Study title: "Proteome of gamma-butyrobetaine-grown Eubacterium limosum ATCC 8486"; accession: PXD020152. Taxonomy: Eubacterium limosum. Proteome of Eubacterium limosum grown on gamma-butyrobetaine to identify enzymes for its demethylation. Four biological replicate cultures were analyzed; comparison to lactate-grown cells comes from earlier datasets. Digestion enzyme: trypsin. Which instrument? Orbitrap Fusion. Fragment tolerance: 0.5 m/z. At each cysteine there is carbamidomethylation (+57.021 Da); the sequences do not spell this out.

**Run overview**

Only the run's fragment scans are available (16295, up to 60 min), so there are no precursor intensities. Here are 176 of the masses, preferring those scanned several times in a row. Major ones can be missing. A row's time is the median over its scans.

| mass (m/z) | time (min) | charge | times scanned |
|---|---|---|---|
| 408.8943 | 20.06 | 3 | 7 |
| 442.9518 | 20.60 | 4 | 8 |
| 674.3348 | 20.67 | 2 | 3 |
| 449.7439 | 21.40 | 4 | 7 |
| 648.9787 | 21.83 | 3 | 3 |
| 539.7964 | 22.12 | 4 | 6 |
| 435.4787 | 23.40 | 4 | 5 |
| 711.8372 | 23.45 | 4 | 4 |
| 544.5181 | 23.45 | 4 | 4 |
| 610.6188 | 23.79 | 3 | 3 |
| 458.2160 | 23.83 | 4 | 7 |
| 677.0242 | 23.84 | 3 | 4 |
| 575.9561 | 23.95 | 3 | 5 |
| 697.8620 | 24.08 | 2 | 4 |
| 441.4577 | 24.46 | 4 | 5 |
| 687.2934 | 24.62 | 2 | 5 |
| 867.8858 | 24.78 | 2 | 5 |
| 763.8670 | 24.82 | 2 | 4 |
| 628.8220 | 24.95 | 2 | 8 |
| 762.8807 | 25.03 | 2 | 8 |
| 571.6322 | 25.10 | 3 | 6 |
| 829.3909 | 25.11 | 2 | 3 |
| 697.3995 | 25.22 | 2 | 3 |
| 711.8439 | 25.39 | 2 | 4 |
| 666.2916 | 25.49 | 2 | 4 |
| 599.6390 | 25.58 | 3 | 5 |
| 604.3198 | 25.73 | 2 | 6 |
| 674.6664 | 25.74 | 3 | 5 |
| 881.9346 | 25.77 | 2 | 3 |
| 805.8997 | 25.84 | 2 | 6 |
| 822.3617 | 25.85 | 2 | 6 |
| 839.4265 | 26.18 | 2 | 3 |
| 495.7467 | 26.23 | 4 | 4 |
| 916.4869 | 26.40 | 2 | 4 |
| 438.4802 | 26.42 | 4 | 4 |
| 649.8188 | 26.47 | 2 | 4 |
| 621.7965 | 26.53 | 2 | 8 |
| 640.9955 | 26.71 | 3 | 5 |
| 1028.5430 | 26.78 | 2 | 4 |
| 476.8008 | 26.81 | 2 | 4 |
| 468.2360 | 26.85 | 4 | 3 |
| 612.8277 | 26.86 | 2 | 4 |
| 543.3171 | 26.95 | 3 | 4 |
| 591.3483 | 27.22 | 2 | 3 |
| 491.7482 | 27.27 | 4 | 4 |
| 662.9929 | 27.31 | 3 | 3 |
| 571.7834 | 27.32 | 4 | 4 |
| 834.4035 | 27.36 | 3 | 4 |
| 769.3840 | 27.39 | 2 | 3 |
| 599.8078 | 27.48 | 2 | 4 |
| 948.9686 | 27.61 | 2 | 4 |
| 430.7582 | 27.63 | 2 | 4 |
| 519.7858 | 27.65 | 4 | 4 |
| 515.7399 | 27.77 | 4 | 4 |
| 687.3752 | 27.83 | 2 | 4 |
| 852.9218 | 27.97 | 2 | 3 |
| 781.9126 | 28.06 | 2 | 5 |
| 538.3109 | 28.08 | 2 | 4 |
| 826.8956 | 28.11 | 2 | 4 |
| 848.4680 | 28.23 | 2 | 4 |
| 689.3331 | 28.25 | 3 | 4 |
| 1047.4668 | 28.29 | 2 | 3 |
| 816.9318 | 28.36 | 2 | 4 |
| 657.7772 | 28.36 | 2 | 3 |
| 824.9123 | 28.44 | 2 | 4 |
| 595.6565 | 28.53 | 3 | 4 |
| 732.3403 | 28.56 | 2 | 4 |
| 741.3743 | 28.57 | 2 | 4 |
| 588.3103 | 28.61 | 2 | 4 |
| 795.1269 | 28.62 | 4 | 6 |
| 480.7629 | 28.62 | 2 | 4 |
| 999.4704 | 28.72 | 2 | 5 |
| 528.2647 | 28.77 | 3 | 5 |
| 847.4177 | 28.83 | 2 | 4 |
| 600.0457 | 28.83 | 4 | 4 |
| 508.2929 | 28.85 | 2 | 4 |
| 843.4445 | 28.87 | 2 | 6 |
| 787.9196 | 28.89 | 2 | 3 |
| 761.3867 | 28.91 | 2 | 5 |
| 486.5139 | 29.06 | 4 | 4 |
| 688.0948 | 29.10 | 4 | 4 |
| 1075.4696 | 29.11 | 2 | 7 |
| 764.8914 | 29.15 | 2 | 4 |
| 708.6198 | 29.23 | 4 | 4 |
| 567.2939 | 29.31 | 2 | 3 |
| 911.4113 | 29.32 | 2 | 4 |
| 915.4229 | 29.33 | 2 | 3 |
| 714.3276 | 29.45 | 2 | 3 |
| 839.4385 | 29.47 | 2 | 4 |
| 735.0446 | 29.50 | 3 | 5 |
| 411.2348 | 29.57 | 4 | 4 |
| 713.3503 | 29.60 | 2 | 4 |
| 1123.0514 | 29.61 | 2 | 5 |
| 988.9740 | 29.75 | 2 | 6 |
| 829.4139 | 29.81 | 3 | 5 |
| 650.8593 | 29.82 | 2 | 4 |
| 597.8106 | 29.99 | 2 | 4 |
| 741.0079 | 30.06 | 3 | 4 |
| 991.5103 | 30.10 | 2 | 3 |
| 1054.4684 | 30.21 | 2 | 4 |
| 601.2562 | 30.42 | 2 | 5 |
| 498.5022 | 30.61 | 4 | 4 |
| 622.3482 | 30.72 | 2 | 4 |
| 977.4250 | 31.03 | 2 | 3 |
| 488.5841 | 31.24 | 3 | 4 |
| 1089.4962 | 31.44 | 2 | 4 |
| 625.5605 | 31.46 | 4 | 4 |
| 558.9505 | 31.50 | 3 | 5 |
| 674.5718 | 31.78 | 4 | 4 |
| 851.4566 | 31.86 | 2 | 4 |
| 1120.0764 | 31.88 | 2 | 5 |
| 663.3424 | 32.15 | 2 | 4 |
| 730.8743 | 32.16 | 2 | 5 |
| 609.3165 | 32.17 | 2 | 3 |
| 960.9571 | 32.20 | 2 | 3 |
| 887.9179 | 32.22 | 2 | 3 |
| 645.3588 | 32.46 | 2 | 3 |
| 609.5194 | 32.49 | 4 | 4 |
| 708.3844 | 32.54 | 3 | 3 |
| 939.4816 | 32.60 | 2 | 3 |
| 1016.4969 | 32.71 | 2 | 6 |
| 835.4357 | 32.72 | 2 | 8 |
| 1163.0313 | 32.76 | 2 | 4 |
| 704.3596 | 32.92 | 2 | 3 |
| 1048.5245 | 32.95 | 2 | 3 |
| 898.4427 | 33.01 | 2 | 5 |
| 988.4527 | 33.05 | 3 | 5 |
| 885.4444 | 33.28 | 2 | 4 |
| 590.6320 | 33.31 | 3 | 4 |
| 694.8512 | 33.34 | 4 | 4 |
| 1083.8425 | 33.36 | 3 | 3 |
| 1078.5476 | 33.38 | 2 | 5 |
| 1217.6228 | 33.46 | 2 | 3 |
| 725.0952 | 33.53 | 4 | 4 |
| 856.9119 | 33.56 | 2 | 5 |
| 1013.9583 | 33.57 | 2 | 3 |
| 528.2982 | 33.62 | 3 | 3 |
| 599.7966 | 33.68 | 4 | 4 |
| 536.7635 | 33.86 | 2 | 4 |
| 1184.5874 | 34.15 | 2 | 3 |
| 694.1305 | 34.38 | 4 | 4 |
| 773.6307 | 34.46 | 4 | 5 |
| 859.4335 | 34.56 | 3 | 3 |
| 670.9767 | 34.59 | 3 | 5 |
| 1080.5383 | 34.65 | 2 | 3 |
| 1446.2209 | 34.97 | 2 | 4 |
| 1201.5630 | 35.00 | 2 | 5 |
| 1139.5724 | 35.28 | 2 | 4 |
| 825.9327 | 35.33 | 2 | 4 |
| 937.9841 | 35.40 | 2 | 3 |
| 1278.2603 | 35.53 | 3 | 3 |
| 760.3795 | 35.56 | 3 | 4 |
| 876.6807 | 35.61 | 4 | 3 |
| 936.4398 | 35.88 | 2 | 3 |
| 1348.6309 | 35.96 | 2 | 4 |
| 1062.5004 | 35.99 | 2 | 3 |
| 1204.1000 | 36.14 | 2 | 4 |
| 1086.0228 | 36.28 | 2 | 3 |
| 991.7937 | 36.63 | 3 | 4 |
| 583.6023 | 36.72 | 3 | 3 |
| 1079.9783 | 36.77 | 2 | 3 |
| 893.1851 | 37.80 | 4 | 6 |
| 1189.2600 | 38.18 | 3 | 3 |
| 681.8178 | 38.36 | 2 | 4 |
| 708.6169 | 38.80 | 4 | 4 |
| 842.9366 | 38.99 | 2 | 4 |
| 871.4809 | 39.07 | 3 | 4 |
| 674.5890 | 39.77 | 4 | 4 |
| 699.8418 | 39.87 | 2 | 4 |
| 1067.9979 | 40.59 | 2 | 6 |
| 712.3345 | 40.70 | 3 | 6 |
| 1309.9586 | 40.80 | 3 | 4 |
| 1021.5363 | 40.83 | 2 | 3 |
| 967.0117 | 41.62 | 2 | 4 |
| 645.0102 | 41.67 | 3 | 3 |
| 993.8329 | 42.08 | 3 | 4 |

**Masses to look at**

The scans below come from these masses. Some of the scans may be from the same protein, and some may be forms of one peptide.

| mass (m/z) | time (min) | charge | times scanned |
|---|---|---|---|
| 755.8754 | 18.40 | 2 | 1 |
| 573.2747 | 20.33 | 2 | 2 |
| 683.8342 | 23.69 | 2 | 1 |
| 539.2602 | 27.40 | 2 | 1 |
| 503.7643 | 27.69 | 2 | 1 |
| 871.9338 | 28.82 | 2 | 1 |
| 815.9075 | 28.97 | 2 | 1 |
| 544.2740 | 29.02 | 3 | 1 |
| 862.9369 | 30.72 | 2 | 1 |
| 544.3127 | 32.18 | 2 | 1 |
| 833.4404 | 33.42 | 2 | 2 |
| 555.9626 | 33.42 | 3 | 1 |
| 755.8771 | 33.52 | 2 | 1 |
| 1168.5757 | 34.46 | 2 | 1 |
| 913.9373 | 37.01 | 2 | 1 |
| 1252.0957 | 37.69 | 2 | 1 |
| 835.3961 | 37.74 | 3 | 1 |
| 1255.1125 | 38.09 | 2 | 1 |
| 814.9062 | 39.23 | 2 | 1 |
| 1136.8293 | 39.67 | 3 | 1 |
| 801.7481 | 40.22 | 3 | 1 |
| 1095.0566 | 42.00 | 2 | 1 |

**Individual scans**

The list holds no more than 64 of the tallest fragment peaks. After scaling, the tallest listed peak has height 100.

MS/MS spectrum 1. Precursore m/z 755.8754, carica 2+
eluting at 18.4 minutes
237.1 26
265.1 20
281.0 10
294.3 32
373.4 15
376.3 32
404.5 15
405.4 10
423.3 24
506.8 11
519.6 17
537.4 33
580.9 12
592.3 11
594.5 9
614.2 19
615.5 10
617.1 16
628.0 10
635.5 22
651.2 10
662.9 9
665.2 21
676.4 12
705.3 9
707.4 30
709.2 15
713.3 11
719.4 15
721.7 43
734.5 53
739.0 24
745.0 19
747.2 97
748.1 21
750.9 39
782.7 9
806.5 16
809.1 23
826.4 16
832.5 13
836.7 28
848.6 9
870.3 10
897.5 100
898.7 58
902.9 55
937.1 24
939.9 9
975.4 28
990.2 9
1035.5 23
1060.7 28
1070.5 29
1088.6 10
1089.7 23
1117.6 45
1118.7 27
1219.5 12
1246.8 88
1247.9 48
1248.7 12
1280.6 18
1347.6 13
Likeliest peptide: YTEGYYVVIEFK 0.99
From: Small ribosomal subunit protein bS6 (rpsF, A0A0U2VS47)
Assigned peaks: 237.1 (a2), 265.1 (b2), 294.3 (y2), 376.3 (b3-H2O), 423.3 (y3), 614.2 (b5), 635.5 (y5), 734.5 (y6), 747.2 (precursor-H2O^2+), 897.5 (y7), 975.4 (b8), 1060.7 (y8), 1070.5 (b9-H2O), 1088.6 (b9), 1117.6 (y9), 1118.7 (y9 isotope), 1246.8 (y10), 1247.9 (y10 isotope), 1347.6 (y11)

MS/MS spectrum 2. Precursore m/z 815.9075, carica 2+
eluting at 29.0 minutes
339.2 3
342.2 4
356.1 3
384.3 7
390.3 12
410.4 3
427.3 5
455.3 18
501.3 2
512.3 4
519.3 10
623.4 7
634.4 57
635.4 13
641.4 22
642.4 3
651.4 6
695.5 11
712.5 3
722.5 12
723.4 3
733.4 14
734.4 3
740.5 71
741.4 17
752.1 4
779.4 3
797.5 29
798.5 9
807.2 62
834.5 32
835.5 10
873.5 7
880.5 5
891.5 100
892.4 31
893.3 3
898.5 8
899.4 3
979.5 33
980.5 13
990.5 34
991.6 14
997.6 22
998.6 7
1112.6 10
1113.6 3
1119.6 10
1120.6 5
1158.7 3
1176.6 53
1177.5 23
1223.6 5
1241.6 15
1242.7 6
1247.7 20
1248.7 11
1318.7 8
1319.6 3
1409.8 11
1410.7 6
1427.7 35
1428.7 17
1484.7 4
Likeliest peptide: GAIAAAGEVGTVDEWGK 0.99
From: Small ribosomal subunit protein bS6 (rpsF, A0A0U2VS47)
Assigned peaks: 384.3 (b5), 390.3 (y3), 427.3 (a6), 455.3 (b6), 501.3 (y4-H2O), 512.3 (b7), 519.3 (y4), 623.4 (b8-H2O), 634.4 (y5), 635.4 (y5 isotope), 641.4 (b8), 642.4 (b8 isotope), 695.5 (y14^2+), 712.5 (a9), 722.5 (b9-H2O), 733.4 (y6), 734.4 (y6 isotope), 740.5 (b9), 741.4 (b9 isotope), 752.1 (y15^2+), 779.4 (b10-H2O), 797.5 (b10), 798.5 (b10 isotope), 807.2 (precursor-H2O^2+), 834.5 (y7), 835.5 (y7 isotope), 873.5 (y8-H2O), 880.5 (b11-H2O), 891.5 (y8), 892.4 (y8 isotope), 898.5 (b11), 899.4 (b11 isotope), 979.5 (b12-H2O), 980.5 (b12-H2O isotope), 990.5 (y9), 991.6 (y9 isotope), 997.6 (b12), 998.6 (b12 isotope), 1112.6 (b13), 1113.6 (b13 isotope), 1119.6 (y10), 1120.6 (y10 isotope), 1158.7 (y11-H2O), 1176.6 (y11), 1177.5 (y11 isotope), 1223.6 (b14-H2O), 1241.6 (b14), 1242.7 (b14 isotope), 1247.7 (y12), 1248.7 (y12 isotope), 1318.7 (y13), 1319.6 (y13 isotope), 1409.8 (b15-H2O), 1410.7 (b15-H2O isotope), 1427.7 (b15), 1428.7 (b15 isotope), 1484.7 (b16)

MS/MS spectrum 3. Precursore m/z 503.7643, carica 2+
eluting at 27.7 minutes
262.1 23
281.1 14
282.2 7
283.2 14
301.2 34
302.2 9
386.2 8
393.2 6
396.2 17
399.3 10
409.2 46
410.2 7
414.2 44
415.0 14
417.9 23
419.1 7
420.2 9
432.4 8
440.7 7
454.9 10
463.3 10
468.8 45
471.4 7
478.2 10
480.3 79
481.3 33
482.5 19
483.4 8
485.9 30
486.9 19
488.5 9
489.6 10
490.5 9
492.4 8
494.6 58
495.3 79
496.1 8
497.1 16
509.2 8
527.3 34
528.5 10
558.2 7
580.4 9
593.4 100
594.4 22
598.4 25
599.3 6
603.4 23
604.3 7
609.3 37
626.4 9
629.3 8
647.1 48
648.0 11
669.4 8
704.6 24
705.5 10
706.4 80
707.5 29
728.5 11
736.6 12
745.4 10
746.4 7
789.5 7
Likeliest peptide: DGQILAFDK 0.99
From: DegV family protein (PTZ04_10430, A0ABT5UNZ7)
Assigned peaks: 262.1 (y2), 283.2 (b3-H2O), 301.2 (b3), 396.2 (b4-H2O), 409.2 (y3), 410.2 (y3 isotope), 414.2 (b4), 415.0 (b4 isotope), 417.9 (y7^2+), 480.3 (y4), 481.3 (y4 isotope), 494.6 (precursor-H2O^2+), 527.3 (b5), 528.5 (b5 isotope), 580.4 (b6-H2O), 593.4 (y5), 594.4 (y5 isotope), 598.4 (b6), 599.3 (b6 isotope), 706.4 (y6), 707.5 (y6 isotope), 745.4 (b7)

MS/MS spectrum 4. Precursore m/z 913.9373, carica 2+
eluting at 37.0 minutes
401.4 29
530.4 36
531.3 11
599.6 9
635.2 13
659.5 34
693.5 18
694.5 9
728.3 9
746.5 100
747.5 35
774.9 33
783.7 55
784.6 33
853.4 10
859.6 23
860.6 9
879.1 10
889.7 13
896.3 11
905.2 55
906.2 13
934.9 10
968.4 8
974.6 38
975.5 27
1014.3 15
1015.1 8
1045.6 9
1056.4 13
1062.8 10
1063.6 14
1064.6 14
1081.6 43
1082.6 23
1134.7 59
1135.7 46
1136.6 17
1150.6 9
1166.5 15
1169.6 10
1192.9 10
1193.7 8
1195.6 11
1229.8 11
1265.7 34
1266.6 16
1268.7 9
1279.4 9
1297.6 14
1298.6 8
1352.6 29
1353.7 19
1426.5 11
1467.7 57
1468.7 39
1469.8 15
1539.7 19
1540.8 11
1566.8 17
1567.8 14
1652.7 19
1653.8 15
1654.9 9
Likeliest peptide: FIVDSMCDISEEILR 0.99
From: DegV family protein (PTZ04_10430, A0ABT5UNZ7)
Assigned peaks: 401.4 (y3), 530.4 (y4), 531.3 (y4 isotope), 659.5 (y5), 693.5 (b6), 694.5 (b6 isotope), 746.5 (y6), 747.5 (y6 isotope), 774.9 (y13-H2O^2+), 853.4 (b7), 859.6 (y7), 860.6 (y7 isotope), 905.2 (precursor-H2O^2+), 968.4 (b8), 974.6 (y8), 975.5 (y8 isotope), 1081.6 (b9), 1082.6 (b9 isotope), 1134.7 (y9), 1135.7 (y9 isotope), 1150.6 (b10-H2O), 1265.7 (y10), 1266.6 (y10 isotope), 1297.6 (b11), 1298.6 (b11 isotope), 1352.6 (y11), 1353.7 (y11 isotope), 1426.5 (b12), 1467.7 (y12), 1468.7 (y12 isotope), 1539.7 (b13), 1540.8 (b13 isotope), 1566.8 (y13), 1567.8 (y13 isotope), 1652.7 (b14), 1653.8 (b14 isotope)

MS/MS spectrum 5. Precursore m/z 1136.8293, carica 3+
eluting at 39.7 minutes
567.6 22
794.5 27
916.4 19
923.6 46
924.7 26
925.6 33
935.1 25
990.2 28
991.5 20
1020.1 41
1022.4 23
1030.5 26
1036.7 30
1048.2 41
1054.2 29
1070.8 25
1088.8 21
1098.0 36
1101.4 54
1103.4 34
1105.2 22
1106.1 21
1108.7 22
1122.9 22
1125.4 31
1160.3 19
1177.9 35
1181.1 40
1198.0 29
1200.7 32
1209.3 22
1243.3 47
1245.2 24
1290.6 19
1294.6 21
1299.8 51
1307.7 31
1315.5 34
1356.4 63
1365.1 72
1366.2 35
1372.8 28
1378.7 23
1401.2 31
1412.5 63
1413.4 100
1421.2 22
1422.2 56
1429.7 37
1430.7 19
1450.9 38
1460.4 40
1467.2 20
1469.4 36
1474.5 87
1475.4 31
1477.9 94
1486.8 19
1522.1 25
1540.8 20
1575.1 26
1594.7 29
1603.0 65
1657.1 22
Likeliest peptide: no confident match

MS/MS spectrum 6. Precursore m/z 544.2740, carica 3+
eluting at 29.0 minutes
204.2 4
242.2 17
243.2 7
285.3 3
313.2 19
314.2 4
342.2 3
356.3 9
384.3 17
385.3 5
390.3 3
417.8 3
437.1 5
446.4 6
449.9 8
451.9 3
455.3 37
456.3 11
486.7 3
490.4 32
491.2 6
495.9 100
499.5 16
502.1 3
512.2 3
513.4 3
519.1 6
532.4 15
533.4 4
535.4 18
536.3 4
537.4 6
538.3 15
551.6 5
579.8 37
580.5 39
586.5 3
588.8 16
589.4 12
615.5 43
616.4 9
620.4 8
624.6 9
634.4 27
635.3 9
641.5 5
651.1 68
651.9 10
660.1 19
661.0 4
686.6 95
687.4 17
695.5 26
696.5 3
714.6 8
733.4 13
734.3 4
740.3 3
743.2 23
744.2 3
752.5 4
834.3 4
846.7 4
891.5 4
The same neutral mass as scan 2, in a different charge state and at about the same time. Recurring here: scan 2's b7, b8, y3, y5, y6, y7, y8 and y14^2+.
Likeliest peptide: GAIAAAGEVGTVDEWGK 0.99
From: Small ribosomal subunit protein bS6 (rpsF, A0A0U2VS47)
Assigned peaks: 204.2 (y2), 242.2 (b3), 285.3 (a4), 313.2 (b4), 356.3 (a5), 384.3 (b5), 385.3 (b5 isotope), 390.3 (y3), 417.8 (y7^2+), 446.4 (y8^2+), 449.9 (b11^2+), 455.3 (b6), 456.3 (b6 isotope), 490.4 (b12-H2O^2+), 495.9 (y9^2+), 499.5 (b12^2+), 512.2 (b7), 538.3 (precursor-H2O^3+), 579.8 (y11-H2O^2+), 588.8 (y11^2+), 624.6 (y12^2+), 634.4 (y5), 635.3 (y5 isotope), 641.5 (b8), 660.1 (y13^2+), 695.5 (y14^2+), 714.6 (b15^2+), 733.4 (y6), 734.3 (y6 isotope), 743.2 (b16^2+ or y15-H2O^2+), 834.3 (y7), 891.5 (y8)

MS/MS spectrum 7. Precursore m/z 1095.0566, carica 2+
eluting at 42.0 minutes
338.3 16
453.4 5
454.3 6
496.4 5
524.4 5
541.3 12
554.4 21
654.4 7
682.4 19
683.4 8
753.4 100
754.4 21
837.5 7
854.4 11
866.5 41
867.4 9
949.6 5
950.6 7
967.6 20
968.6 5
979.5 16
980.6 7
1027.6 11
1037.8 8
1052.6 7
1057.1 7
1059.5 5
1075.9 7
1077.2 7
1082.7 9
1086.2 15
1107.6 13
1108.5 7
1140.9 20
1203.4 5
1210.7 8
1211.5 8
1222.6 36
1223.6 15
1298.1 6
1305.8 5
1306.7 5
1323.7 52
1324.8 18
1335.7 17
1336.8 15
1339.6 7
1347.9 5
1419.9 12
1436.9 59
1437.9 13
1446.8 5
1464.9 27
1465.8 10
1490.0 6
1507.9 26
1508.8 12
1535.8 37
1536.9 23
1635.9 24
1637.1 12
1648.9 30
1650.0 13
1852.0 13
Likeliest peptide: SPENIIAEIDQIIAQTDYR 0.99
From: B12-binding domain-containing radical SAM protein (B2M23_05565, A0AAC9QSZ0)
Assigned peaks: 338.3 (y2), 453.4 (y3), 524.4 (b5-NH3), 541.3 (b5), 554.4 (y4 or y9^2+), 654.4 (b6), 682.4 (y5), 683.4 (y5 isotope), 753.4 (y6), 754.4 (y6 isotope), 837.5 (b8-NH3), 854.4 (b8), 866.5 (y7), 867.4 (y7 isotope), 949.6 (b9-H2O), 950.6 (b9-NH3), 967.6 (b9), 968.6 (b9 isotope), 979.5 (y8), 980.6 (y8 isotope), 1082.7 (b10), 1086.2 (precursor-H2O^2+), 1107.6 (y9), 1108.5 (y9 isotope), 1210.7 (b11), 1211.5 (b11 isotope), 1222.6 (y10), 1223.6 (y10 isotope), 1305.8 (b12-H2O), 1323.7 (b12), 1324.8 (b12 isotope), 1335.7 (y11), 1336.8 (y11 isotope), 1419.9 (b13-NH3), 1436.9 (b13), 1437.9 (b13 isotope), 1446.8 (y12-H2O), 1464.9 (y12), 1465.8 (y12 isotope), 1507.9 (b14), 1508.8 (b14 isotope), 1535.8 (y13), 1536.9 (y13 isotope), 1635.9 (b15), 1637.1 (b15 isotope), 1648.9 (y14), 1650.0 (y14 isotope), 1852.0 (b17)

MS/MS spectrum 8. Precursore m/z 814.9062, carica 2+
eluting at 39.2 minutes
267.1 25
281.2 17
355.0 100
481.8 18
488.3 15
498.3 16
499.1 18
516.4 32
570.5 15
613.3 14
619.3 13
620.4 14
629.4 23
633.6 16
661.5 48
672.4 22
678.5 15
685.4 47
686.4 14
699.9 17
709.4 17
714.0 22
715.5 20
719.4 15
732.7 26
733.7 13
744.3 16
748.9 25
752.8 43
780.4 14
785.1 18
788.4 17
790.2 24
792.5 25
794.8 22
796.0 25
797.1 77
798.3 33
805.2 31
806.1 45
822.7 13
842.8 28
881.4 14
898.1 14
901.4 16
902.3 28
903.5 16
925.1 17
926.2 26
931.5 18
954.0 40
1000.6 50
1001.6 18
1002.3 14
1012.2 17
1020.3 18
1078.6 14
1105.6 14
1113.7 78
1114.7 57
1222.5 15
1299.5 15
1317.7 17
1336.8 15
Likeliest peptide: AEQ(+0.98)SVLDSLDYLFK 0.95
From: Small ribosomal subunit protein bS6 (rpsF, A0A0U2VS47)
Assigned peaks: 488.3 (a5), 498.3 (b5-H2O), 516.4 (b5), 570.5 (y4), 629.4 (b6), 685.4 (y5), 686.4 (y5 isotope), 744.3 (b7), 806.1 (precursor-H2O^2+), 1000.6 (y8), 1001.6 (y8 isotope), 1113.7 (y9), 1114.7 (y9 isotope), 1222.5 (b11), 1317.7 (b12-H2O)

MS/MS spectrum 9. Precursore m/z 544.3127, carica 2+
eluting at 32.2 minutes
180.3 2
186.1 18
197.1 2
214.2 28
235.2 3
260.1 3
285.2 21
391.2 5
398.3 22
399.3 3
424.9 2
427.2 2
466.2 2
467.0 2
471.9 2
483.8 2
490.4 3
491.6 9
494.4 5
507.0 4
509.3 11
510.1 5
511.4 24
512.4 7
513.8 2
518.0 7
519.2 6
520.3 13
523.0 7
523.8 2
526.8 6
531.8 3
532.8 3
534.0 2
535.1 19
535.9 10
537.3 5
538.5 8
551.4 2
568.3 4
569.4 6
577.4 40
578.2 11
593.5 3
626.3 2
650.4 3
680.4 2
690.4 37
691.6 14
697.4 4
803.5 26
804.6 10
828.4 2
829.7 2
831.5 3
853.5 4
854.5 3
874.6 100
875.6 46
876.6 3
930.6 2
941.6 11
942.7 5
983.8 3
Likeliest peptide: NVALIGEMLK 0.99
From: DegV family protein (PTZ04_10430, A0ABT5UNZ7)
Assigned peaks: 186.1 (a2), 197.1 (b2-NH3), 214.2 (b2), 285.2 (b3), 391.2 (y3), 398.3 (b4), 399.3 (b4 isotope), 494.4 (b5-NH3), 511.4 (b5), 512.4 (b5 isotope), 520.3 (y4), 535.1 (precursor-H2O^2+), 551.4 (b6-NH3), 577.4 (y5), 578.2 (y5 isotope), 680.4 (b7-NH3), 690.4 (y6), 691.6 (y6 isotope), 697.4 (b7), 803.5 (y7), 804.6 (y7 isotope), 828.4 (b8), 874.6 (y8), 875.6 (y8 isotope), 941.6 (b9), 942.7 (b9 isotope)

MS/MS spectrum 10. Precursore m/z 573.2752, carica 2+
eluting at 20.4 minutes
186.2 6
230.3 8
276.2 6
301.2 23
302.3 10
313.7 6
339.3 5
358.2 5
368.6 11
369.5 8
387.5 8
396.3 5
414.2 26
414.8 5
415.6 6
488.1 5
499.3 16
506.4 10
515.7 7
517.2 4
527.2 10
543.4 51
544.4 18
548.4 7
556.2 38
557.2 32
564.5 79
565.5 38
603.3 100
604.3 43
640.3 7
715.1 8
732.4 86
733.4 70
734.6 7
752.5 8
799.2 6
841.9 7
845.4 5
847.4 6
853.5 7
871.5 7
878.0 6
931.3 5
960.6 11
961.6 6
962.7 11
Likeliest peptide: ANDIEPETTR 0.99
From: B12-binding domain-containing radical SAM protein (B2M23_05565, A0AAC9QSZ0)
Assigned peaks: 186.2 (b2), 276.2 (y2), 301.2 (b3), 396.3 (b4-H2O), 414.2 (b4), 506.4 (y4), 543.4 (b5), 544.4 (b5 isotope), 564.5 (precursor-H2O^2+), 603.3 (y5), 604.3 (y5 isotope), 640.3 (b6), 732.4 (y6), 752.5 (b7-NH3), 853.5 (b8-NH3), 960.6 (y8), 961.6 (y8 isotope)

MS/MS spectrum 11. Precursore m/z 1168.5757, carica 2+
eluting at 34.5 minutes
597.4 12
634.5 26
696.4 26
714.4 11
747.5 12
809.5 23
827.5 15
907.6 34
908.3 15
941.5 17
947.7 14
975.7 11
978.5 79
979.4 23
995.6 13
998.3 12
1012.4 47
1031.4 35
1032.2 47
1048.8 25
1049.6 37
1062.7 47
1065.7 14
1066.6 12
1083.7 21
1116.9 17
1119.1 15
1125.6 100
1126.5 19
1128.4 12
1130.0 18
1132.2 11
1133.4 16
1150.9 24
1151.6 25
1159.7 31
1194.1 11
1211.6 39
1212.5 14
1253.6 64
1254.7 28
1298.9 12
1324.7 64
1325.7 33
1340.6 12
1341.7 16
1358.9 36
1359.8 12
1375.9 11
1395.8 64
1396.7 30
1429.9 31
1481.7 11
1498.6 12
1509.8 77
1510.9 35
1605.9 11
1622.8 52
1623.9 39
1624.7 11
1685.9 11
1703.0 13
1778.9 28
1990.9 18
Likeliest peptide: VITEDGVLNAAQFACLSEAAEK 0.99
From: (4Fe-4S)-binding protein (B2M23_04635, A0AAC9QSI0)
Assigned peaks: 597.4 (b6-H2O), 634.5 (y6), 696.4 (b7-H2O), 714.4 (b7), 747.5 (y7), 809.5 (b8-H2O), 827.5 (b8), 907.6 (y8), 941.5 (b9), 947.7 (y18^2+), 978.5 (y9), 979.4 (y9 isotope), 995.6 (b10-NH3), 1012.4 (b10 or y19^2+), 1062.7 (y20^2+), 1065.7 (b11-H2O), 1083.7 (b11), 1119.1 (y21^2+), 1125.6 (y10), 1126.5 (y10 isotope), 1159.7 (precursor-H2O^2+), 1211.6 (b12), 1212.5 (b12 isotope), 1253.6 (y11), 1254.7 (y11 isotope), 1324.7 (y12), 1325.7 (y12 isotope), 1340.6 (b13-H2O), 1341.7 (b13-NH3), 1358.9 (b13), 1359.8 (b13 isotope), 1395.8 (y13), 1396.7 (y13 isotope), 1429.9 (b14), 1509.8 (y14), 1510.9 (y14 isotope), 1605.9 (y15-NH3), 1622.8 (y15), 1623.9 (y15 isotope), 1685.9 (b16-NH3), 1703.0 (b16), 1778.9 (y17)

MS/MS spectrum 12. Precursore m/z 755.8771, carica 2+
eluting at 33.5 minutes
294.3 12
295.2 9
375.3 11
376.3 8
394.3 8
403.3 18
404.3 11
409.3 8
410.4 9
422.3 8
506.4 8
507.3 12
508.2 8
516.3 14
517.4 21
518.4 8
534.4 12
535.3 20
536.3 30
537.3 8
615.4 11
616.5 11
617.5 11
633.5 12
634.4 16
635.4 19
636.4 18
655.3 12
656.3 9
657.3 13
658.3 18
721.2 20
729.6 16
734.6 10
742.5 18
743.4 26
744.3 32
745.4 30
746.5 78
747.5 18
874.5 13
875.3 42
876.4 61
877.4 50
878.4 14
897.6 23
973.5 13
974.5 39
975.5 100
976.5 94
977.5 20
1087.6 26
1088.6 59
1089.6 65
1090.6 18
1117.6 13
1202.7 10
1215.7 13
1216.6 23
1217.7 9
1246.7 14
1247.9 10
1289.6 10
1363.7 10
Same precursor as scan 1, but 15 min later. Recurring here: scan 1's b8, b9, y2, y5, y6, y7, y9 and y10.
Likeliest peptide: YTEGYYVVIEFK 0.99
From: Small ribosomal subunit protein bS6 (rpsF, A0A0U2VS47)
Assigned peaks: 294.3 (y2), 394.3 (b3), 536.3 (y4), 537.3 (y4 isotope), 635.4 (y5), 734.6 (y6), 746.5 (precursor-H2O^2+), 876.4 (b7), 897.6 (y7), 975.5 (b8), 1088.6 (b9), 1117.6 (y9), 1246.7 (y10), 1247.9 (y10 isotope)

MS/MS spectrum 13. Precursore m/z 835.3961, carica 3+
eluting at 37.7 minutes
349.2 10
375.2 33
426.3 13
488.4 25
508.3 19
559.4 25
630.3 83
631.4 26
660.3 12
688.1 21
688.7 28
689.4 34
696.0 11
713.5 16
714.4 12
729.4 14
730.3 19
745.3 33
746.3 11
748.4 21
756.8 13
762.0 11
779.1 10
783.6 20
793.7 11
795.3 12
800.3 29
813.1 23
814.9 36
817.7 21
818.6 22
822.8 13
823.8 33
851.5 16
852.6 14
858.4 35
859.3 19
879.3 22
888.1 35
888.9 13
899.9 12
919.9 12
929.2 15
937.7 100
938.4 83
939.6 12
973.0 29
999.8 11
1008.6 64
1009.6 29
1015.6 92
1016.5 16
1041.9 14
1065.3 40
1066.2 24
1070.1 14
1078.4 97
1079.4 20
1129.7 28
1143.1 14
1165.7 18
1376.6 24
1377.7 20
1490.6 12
Likeliest peptide: GYQPAIVEGYMENLSYEAIEAR isolated at M+1 0.80; else GYQPAIVEGYMEN(+0.98)LSYEAIEAR 0.05
From: B12-binding domain-containing radical SAM protein (B2M23_05565, A0AAC9QSZ0)
Assigned peaks (first sequence): 349.2 (b3), 375.2 (y3), 426.3 (y7^2+), 488.4 (y4), 559.4 (y5), 630.3 (b6), 631.4 (b6 isotope), 713.5 (y12^2+), 729.4 (b7), 783.6 (b14^2+), 795.3 (y13^2+), 823.8 (y14^2+), 851.5 (y7), 858.4 (b8), 859.3 (b8 isotope), 888.1 (y15^2+), 937.7 (y16^2+), 973.0 (b17^2+), 1008.6 (b18^2+), 1065.3 (b19^2+), 1078.4 (b10 or y19^2+), 1129.7 (b20^2+), 1165.7 (y10)

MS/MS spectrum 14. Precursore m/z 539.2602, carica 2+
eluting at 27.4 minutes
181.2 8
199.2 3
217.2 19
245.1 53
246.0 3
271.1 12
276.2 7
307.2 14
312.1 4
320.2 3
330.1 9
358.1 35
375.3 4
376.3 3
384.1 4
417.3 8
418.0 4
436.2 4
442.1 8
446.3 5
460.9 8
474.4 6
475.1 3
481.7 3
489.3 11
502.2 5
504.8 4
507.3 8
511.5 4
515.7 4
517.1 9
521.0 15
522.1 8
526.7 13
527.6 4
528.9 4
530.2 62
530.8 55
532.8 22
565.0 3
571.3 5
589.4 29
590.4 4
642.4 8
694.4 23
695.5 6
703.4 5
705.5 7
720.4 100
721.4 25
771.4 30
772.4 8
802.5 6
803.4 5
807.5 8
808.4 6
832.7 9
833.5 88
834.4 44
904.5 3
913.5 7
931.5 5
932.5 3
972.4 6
Likeliest peptide: DEIMDVVEK 0.99
From: (4Fe-4S)-binding protein (B2M23_04635, A0AAC9QSI0)
Assigned peaks: 217.2 (a2), 245.1 (b2), 276.2 (y2), 330.1 (a3), 358.1 (b3), 375.3 (y3), 417.3 (y7^2+), 474.4 (y4), 489.3 (b4), 530.2 (precursor-H2O^2+), 571.3 (y5-H2O), 589.4 (y5), 590.4 (y5 isotope), 720.4 (y6), 721.4 (y6 isotope), 802.5 (b7), 833.5 (y7), 834.4 (y7 isotope), 913.5 (b8-H2O), 931.5 (b8), 932.5 (b8 isotope)

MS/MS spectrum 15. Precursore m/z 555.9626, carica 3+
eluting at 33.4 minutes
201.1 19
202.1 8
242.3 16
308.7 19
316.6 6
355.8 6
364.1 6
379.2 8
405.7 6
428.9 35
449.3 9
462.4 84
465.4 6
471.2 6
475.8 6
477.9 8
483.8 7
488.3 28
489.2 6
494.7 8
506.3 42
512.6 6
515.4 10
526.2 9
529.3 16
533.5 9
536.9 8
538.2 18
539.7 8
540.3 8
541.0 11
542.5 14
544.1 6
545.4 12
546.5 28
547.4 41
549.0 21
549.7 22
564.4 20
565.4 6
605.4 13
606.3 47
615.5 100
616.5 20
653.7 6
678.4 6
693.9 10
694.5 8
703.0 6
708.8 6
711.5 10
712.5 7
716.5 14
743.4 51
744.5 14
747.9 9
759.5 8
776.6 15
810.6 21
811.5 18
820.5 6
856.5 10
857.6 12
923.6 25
Likeliest peptide: AYETVFVLQPELEK 0.99
From: Small ribosomal subunit protein bS6 (rpsF, A0A0U2VS47)
Assigned peaks: 364.1 (b3), 428.9 (y7^2+), 462.4 (b8^2+), 465.4 (b4), 564.4 (b5), 565.4 (b5 isotope), 615.5 (y5), 616.5 (y5 isotope), 711.5 (b6), 716.5 (y12^2+), 743.4 (y6), 744.5 (y6 isotope), 810.6 (b7), 856.5 (y7), 923.6 (b8)

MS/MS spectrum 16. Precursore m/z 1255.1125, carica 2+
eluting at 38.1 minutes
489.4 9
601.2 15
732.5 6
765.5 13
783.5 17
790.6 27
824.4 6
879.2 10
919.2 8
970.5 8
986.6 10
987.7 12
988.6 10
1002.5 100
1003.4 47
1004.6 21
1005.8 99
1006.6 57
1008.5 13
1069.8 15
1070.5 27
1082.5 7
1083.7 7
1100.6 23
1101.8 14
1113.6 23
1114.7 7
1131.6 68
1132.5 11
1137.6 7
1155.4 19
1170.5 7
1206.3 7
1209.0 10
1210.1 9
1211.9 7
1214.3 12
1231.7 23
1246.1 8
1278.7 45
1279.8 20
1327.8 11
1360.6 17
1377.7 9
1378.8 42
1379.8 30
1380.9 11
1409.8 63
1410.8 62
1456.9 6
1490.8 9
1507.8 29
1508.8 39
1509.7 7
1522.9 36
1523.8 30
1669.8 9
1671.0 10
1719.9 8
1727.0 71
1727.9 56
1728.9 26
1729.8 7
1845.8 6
Likeliest peptide: EAGIEPSVGFIMFEPDSTINDLK 0.99
From: B12-binding domain-containing radical SAM protein (B2M23_05565, A0AAC9QSZ0)
Assigned peaks: 489.4 (y4), 765.5 (b8-H2O), 783.5 (b8), 790.6 (y7), 970.5 (b10-NH3), 987.7 (b10), 1002.5 (y9), 1003.4 (y9 isotope), 1005.8 (y18^2+), 1070.5 (y19^2+), 1082.5 (b11-H2O), 1100.6 (b11), 1101.8 (b11 isotope), 1113.6 (y10-H2O), 1131.6 (y10), 1132.5 (y10 isotope), 1155.4 (y21^2+), 1231.7 (b12), 1246.1 (precursor-H2O^2+), 1278.7 (y11), 1279.8 (y11 isotope), 1360.6 (b13-H2O), 1378.8 (b13), 1379.8 (b13 isotope), 1409.8 (y12), 1410.8 (y12 isotope), 1507.8 (b14), 1522.9 (y13), 1523.8 (y13 isotope), 1669.8 (y14), 1671.0 (y14 isotope), 1719.9 (b16), 1727.0 (y15), 1727.9 (y15 isotope)

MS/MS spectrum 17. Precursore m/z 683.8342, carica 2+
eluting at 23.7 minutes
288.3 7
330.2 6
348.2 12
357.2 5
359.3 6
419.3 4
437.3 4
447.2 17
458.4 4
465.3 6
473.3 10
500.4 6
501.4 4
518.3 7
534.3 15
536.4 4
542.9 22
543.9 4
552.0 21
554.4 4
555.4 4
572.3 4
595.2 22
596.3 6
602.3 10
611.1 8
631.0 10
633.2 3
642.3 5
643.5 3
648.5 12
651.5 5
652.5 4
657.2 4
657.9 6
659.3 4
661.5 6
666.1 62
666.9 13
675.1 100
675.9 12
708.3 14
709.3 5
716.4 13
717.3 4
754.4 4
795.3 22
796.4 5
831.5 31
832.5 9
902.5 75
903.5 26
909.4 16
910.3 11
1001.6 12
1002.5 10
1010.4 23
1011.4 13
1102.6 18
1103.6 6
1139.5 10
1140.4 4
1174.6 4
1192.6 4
Likeliest peptide: YTTVADNENALR 0.99
From: B12-binding domain-containing radical SAM protein (B2M23_05565, A0AAC9QSZ0)
Assigned peaks: 288.3 (y2), 348.2 (b3-H2O), 359.3 (y3), 437.3 (a4), 447.2 (b4-H2O), 465.3 (b4), 473.3 (y4), 518.3 (b5-H2O), 536.4 (b5), 542.9 (y10-H2O^2+), 552.0 (y10^2+), 602.3 (y5), 633.2 (b6-H2O), 675.1 (precursor-H2O^2+), 716.4 (y6), 717.3 (y6 isotope), 831.5 (y7), 832.5 (y7 isotope), 902.5 (y8), 903.5 (y8 isotope), 1001.6 (y9), 1102.6 (y10), 1103.6 (y10 isotope), 1174.6 (b11-H2O), 1192.6 (b11)

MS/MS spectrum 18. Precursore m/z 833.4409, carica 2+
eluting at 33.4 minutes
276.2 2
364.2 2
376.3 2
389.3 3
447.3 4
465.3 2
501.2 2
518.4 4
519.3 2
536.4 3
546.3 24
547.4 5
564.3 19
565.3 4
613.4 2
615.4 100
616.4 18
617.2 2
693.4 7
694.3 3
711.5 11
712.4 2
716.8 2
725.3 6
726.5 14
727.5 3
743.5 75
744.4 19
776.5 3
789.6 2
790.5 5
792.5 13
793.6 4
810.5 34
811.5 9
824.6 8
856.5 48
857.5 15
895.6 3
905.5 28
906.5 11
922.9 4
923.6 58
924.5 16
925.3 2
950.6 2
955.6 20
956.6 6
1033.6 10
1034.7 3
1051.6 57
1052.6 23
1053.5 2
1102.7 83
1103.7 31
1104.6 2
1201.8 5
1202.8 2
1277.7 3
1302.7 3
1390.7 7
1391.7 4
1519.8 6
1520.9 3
The same neutral mass as scan 15, in a different charge state and at about the same time. Recurring here: scan 15's b4, b5, b6, b7, b8, y5, y6 and y7.
Likeliest peptide: AYETVFVLQPELEK 0.99
From: Small ribosomal subunit protein bS6 (rpsF, A0A0U2VS47)
Assigned peaks: 276.2 (y2), 364.2 (b3), 389.3 (y3), 447.3 (b4-H2O), 465.3 (b4), 518.4 (y4), 519.3 (y4 isotope), 536.4 (a5), 546.3 (b5-H2O), 547.4 (b5-H2O isotope), 564.3 (b5), 565.3 (b5 isotope), 615.4 (y5), 616.4 (y5 isotope), 693.4 (b6-H2O), 694.3 (b6-H2O isotope), 711.5 (b6), 712.4 (b6 isotope), 726.5 (y6-NH3), 727.5 (y6-NH3 isotope), 743.5 (y6), 744.4 (y6 isotope), 792.5 (b7-H2O), 793.6 (b7-H2O isotope), 810.5 (b7), 811.5 (b7 isotope), 824.6 (precursor-H2O^2+), 856.5 (y7), 857.5 (y7 isotope), 895.6 (a8), 905.5 (b8-H2O), 906.5 (b8-H2O isotope), 923.6 (b8), 924.5 (b8 isotope), 955.6 (y8), 956.6 (y8 isotope), 1033.6 (b9-H2O), 1051.6 (b9), 1052.6 (b9 isotope), 1102.7 (y9), 1103.7 (y9 isotope), 1201.8 (y10), 1202.8 (y10 isotope), 1277.7 (b11), 1302.7 (y11), 1390.7 (b12), 1391.7 (b12 isotope), 1519.8 (b13), 1520.9 (b13 isotope)

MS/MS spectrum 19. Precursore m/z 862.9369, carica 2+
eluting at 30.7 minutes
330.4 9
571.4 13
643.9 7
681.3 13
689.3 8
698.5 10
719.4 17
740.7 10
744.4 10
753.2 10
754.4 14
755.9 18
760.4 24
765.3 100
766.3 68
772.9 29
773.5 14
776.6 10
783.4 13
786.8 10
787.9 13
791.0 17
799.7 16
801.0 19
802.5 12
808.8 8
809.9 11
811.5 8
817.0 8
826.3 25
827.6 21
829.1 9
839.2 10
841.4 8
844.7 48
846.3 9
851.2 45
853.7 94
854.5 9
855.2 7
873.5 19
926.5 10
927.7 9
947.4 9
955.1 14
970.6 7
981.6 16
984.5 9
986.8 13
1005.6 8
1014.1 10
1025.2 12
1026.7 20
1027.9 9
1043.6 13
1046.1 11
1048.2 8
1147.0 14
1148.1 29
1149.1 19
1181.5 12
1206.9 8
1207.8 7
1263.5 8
Likeliest peptide: GTVCTYGLIDTQGLAR 0.90
From: (4Fe-4S)-binding protein (B2M23_04635, A0AAC9QSI0)
Assigned peaks: 760.4 (y7), 853.7 (precursor-H2O^2+), 873.5 (y8), 947.4 (b9-H2O), 1043.6 (y10), 1181.5 (b11)

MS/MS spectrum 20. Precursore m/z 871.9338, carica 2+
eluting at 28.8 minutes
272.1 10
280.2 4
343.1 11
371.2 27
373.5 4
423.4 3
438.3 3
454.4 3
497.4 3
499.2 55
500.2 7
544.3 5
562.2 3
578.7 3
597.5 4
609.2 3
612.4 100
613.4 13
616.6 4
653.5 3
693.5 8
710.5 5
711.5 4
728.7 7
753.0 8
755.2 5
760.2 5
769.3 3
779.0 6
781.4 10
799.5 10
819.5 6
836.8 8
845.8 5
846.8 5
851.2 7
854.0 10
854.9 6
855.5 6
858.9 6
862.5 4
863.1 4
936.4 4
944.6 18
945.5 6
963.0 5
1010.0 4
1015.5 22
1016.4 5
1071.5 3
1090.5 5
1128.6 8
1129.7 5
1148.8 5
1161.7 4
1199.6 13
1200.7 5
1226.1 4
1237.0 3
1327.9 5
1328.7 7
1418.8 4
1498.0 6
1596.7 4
Likeliest peptide: TSQVQALAYQETFEK 0.99
From: DegV family protein (PTZ04_10430, A0ABT5UNZ7)
Assigned peaks: 423.4 (y3), 499.2 (y8-H2O^2+), 544.3 (b5), 597.5 (b6-H2O), 653.5 (y5), 710.5 (b7-H2O), 781.4 (y6), 799.5 (b8), 863.1 (precursor-H2O^2+), 944.6 (y7 or b9-H2O), 1015.5 (y8), 1016.4 (y8 isotope), 1090.5 (b10), 1128.6 (y9), 1129.7 (y9 isotope), 1199.6 (y10), 1200.7 (y10 isotope), 1596.7 (b14)

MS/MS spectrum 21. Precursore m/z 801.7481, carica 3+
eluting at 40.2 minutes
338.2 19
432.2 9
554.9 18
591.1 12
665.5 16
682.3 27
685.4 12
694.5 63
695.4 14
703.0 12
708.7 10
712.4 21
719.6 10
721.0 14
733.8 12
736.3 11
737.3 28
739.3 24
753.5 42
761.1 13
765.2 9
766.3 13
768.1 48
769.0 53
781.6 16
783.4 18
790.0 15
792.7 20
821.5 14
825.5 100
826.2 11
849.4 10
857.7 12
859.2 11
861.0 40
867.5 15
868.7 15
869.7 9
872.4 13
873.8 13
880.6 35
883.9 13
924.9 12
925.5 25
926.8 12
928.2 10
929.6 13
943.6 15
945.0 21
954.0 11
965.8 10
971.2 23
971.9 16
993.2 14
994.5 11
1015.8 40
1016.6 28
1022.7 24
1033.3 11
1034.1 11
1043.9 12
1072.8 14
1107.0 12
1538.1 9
Likeliest peptide: GRSPENIIAEIDQIIAQTDYR isolated at M+1 0.90
From: B12-binding domain-containing radical SAM protein (B2M23_05565, A0AAC9QSZ0)
Assigned peaks: 338.2 (y2), 591.1 (b11^2+), 682.3 (y5), 712.4 (b13^2+), 736.3 (y6-NH3 or b7-H2O), 753.5 (y6), 768.1 (y13^2+), 849.4 (y7-NH3 or b8-H2O), 861.0 (b16^2+), 867.5 (b8), 924.9 (b17^2+), 1033.3 (b19^2+)

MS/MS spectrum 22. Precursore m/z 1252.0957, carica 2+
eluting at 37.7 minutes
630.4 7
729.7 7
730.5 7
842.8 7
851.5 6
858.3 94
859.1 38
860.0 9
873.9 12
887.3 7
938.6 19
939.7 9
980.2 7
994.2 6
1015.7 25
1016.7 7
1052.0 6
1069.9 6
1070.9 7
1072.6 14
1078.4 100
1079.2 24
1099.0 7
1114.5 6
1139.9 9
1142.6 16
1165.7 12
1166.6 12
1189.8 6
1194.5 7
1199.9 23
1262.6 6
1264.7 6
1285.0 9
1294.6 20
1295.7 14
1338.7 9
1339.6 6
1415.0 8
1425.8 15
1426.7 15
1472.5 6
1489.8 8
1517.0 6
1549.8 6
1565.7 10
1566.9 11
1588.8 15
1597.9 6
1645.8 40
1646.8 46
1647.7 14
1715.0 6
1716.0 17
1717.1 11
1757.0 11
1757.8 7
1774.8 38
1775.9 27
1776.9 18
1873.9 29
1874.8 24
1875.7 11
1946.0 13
Likeliest peptide: GYQPAIVEGYMENLSYEAIEAR 0.99
From: B12-binding domain-containing radical SAM protein (B2M23_05565, A0AAC9QSZ0)
Assigned peaks: 630.4 (b6), 851.5 (y7), 858.3 (b8), 859.1 (b8 isotope), 938.6 (y8), 939.7 (y8 isotope), 994.2 (y17^2+), 1078.4 (y19^2+), 1165.7 (y10), 1294.6 (y11), 1295.7 (y11 isotope), 1338.7 (b12), 1339.6 (b12 isotope), 1425.8 (y12), 1426.7 (y12 isotope), 1565.7 (b14), 1566.9 (b14 isotope), 1588.8 (y13), 1645.8 (y14), 1646.8 (y14 isotope), 1774.8 (y15), 1775.9 (y15 isotope), 1873.9 (y16), 1874.8 (y16 isotope)

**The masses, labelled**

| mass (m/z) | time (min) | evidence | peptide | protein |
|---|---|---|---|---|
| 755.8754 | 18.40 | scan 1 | YTEGYYVVIEFK | rpsF |
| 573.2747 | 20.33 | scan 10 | ANDIEPETTR | B12-binding domain-containing radical SAM protein (A0AAC9QSZ0) |
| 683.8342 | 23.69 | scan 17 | YTTVADNENALR | B12-binding domain-containing radical SAM protein (A0AAC9QSZ0) |
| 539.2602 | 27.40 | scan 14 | DEIMDVVEK | (4Fe-4S)-binding protein (A0AAC9QSI0) |
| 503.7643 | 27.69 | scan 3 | DGQILAFDK | DegV family protein (A0ABT5UNZ7) |
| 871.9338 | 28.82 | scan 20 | TSQVQALAYQETFEK | DegV family protein (A0ABT5UNZ7) |
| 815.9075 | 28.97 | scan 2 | GAIAAAGEVGTVDEWGK | rpsF |
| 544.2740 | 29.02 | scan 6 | GAIAAAGEVGTVDEWGK | rpsF |
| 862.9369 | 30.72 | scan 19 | GTVCTYGLIDTQGLAR | (4Fe-4S)-binding protein (A0AAC9QSI0) |
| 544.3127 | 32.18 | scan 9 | NVALIGEMLK | DegV family protein (A0ABT5UNZ7) |
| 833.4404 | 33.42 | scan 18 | AYETVFVLQPELEK | rpsF |
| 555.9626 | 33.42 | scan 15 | AYETVFVLQPELEK | rpsF |
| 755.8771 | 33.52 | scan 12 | YTEGYYVVIEFK | rpsF |
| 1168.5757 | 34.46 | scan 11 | VITEDGVLNAAQFACLSEAAEK | (4Fe-4S)-binding protein (A0AAC9QSI0) |
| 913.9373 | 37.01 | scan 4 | FIVDSMCDISEEILR | DegV family protein (A0ABT5UNZ7) |
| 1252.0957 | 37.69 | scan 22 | GYQPAIVEGYMENLSYEAIEAR | B12-binding domain-containing radical SAM protein (A0AAC9QSZ0) |
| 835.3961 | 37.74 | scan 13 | GYQPAIVEGYMENLSYEAIEAR isolated at M+1 (uncertain) | B12-binding domain-containing radical SAM protein (A0AAC9QSZ0) |
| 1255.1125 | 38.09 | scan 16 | EAGIEPSVGFIMFEPDSTINDLK | B12-binding domain-containing radical SAM protein (A0AAC9QSZ0) |
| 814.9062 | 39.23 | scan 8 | AEQ(+0.98)SVLDSLDYLFK | rpsF |
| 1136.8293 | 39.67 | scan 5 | unknown | - |
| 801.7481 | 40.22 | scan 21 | GRSPENIIAEIDQIIAQTDYR isolated at M+1 | B12-binding domain-containing radical SAM protein (A0AAC9QSZ0) |
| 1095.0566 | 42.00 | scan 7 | SPENIIAEIDQIIAQTDYR | B12-binding domain-containing radical SAM protein (A0AAC9QSZ0) |

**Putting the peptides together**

- Scans 1, 2, 6, 8, 12, 15 and 18: 4 peptides of Small ribosomal subunit protein bS6 (rpsF, A0A0U2VS47). These scans cover residues 3-16, 28-44 and 55-80 of its 95 residues.
- Scans 3, 4, 9 and 20: 4 peptides of DegV family protein (PTZ04_10430, A0ABT5UNZ7). These scans cover residues 5-19, 62-76, 180-189 and 198-206 of its 296 residues.
- Scans 7, 10, 13, 16, 17, 21 and 22: 6 peptides of B12-binding domain-containing radical SAM protein (B2M23_05565, A0AAC9QSZ0). These scans cover residues 43-64, 222-242, 282-291, 319-330 and 334-356 of its 499 residues.
- Scans 11, 14 and 19: 3 peptides of (4Fe-4S)-binding protein (B2M23_04635, A0AAC9QSI0). These scans cover residues 29-50, 103-118 and 249-257 of its 311 residues.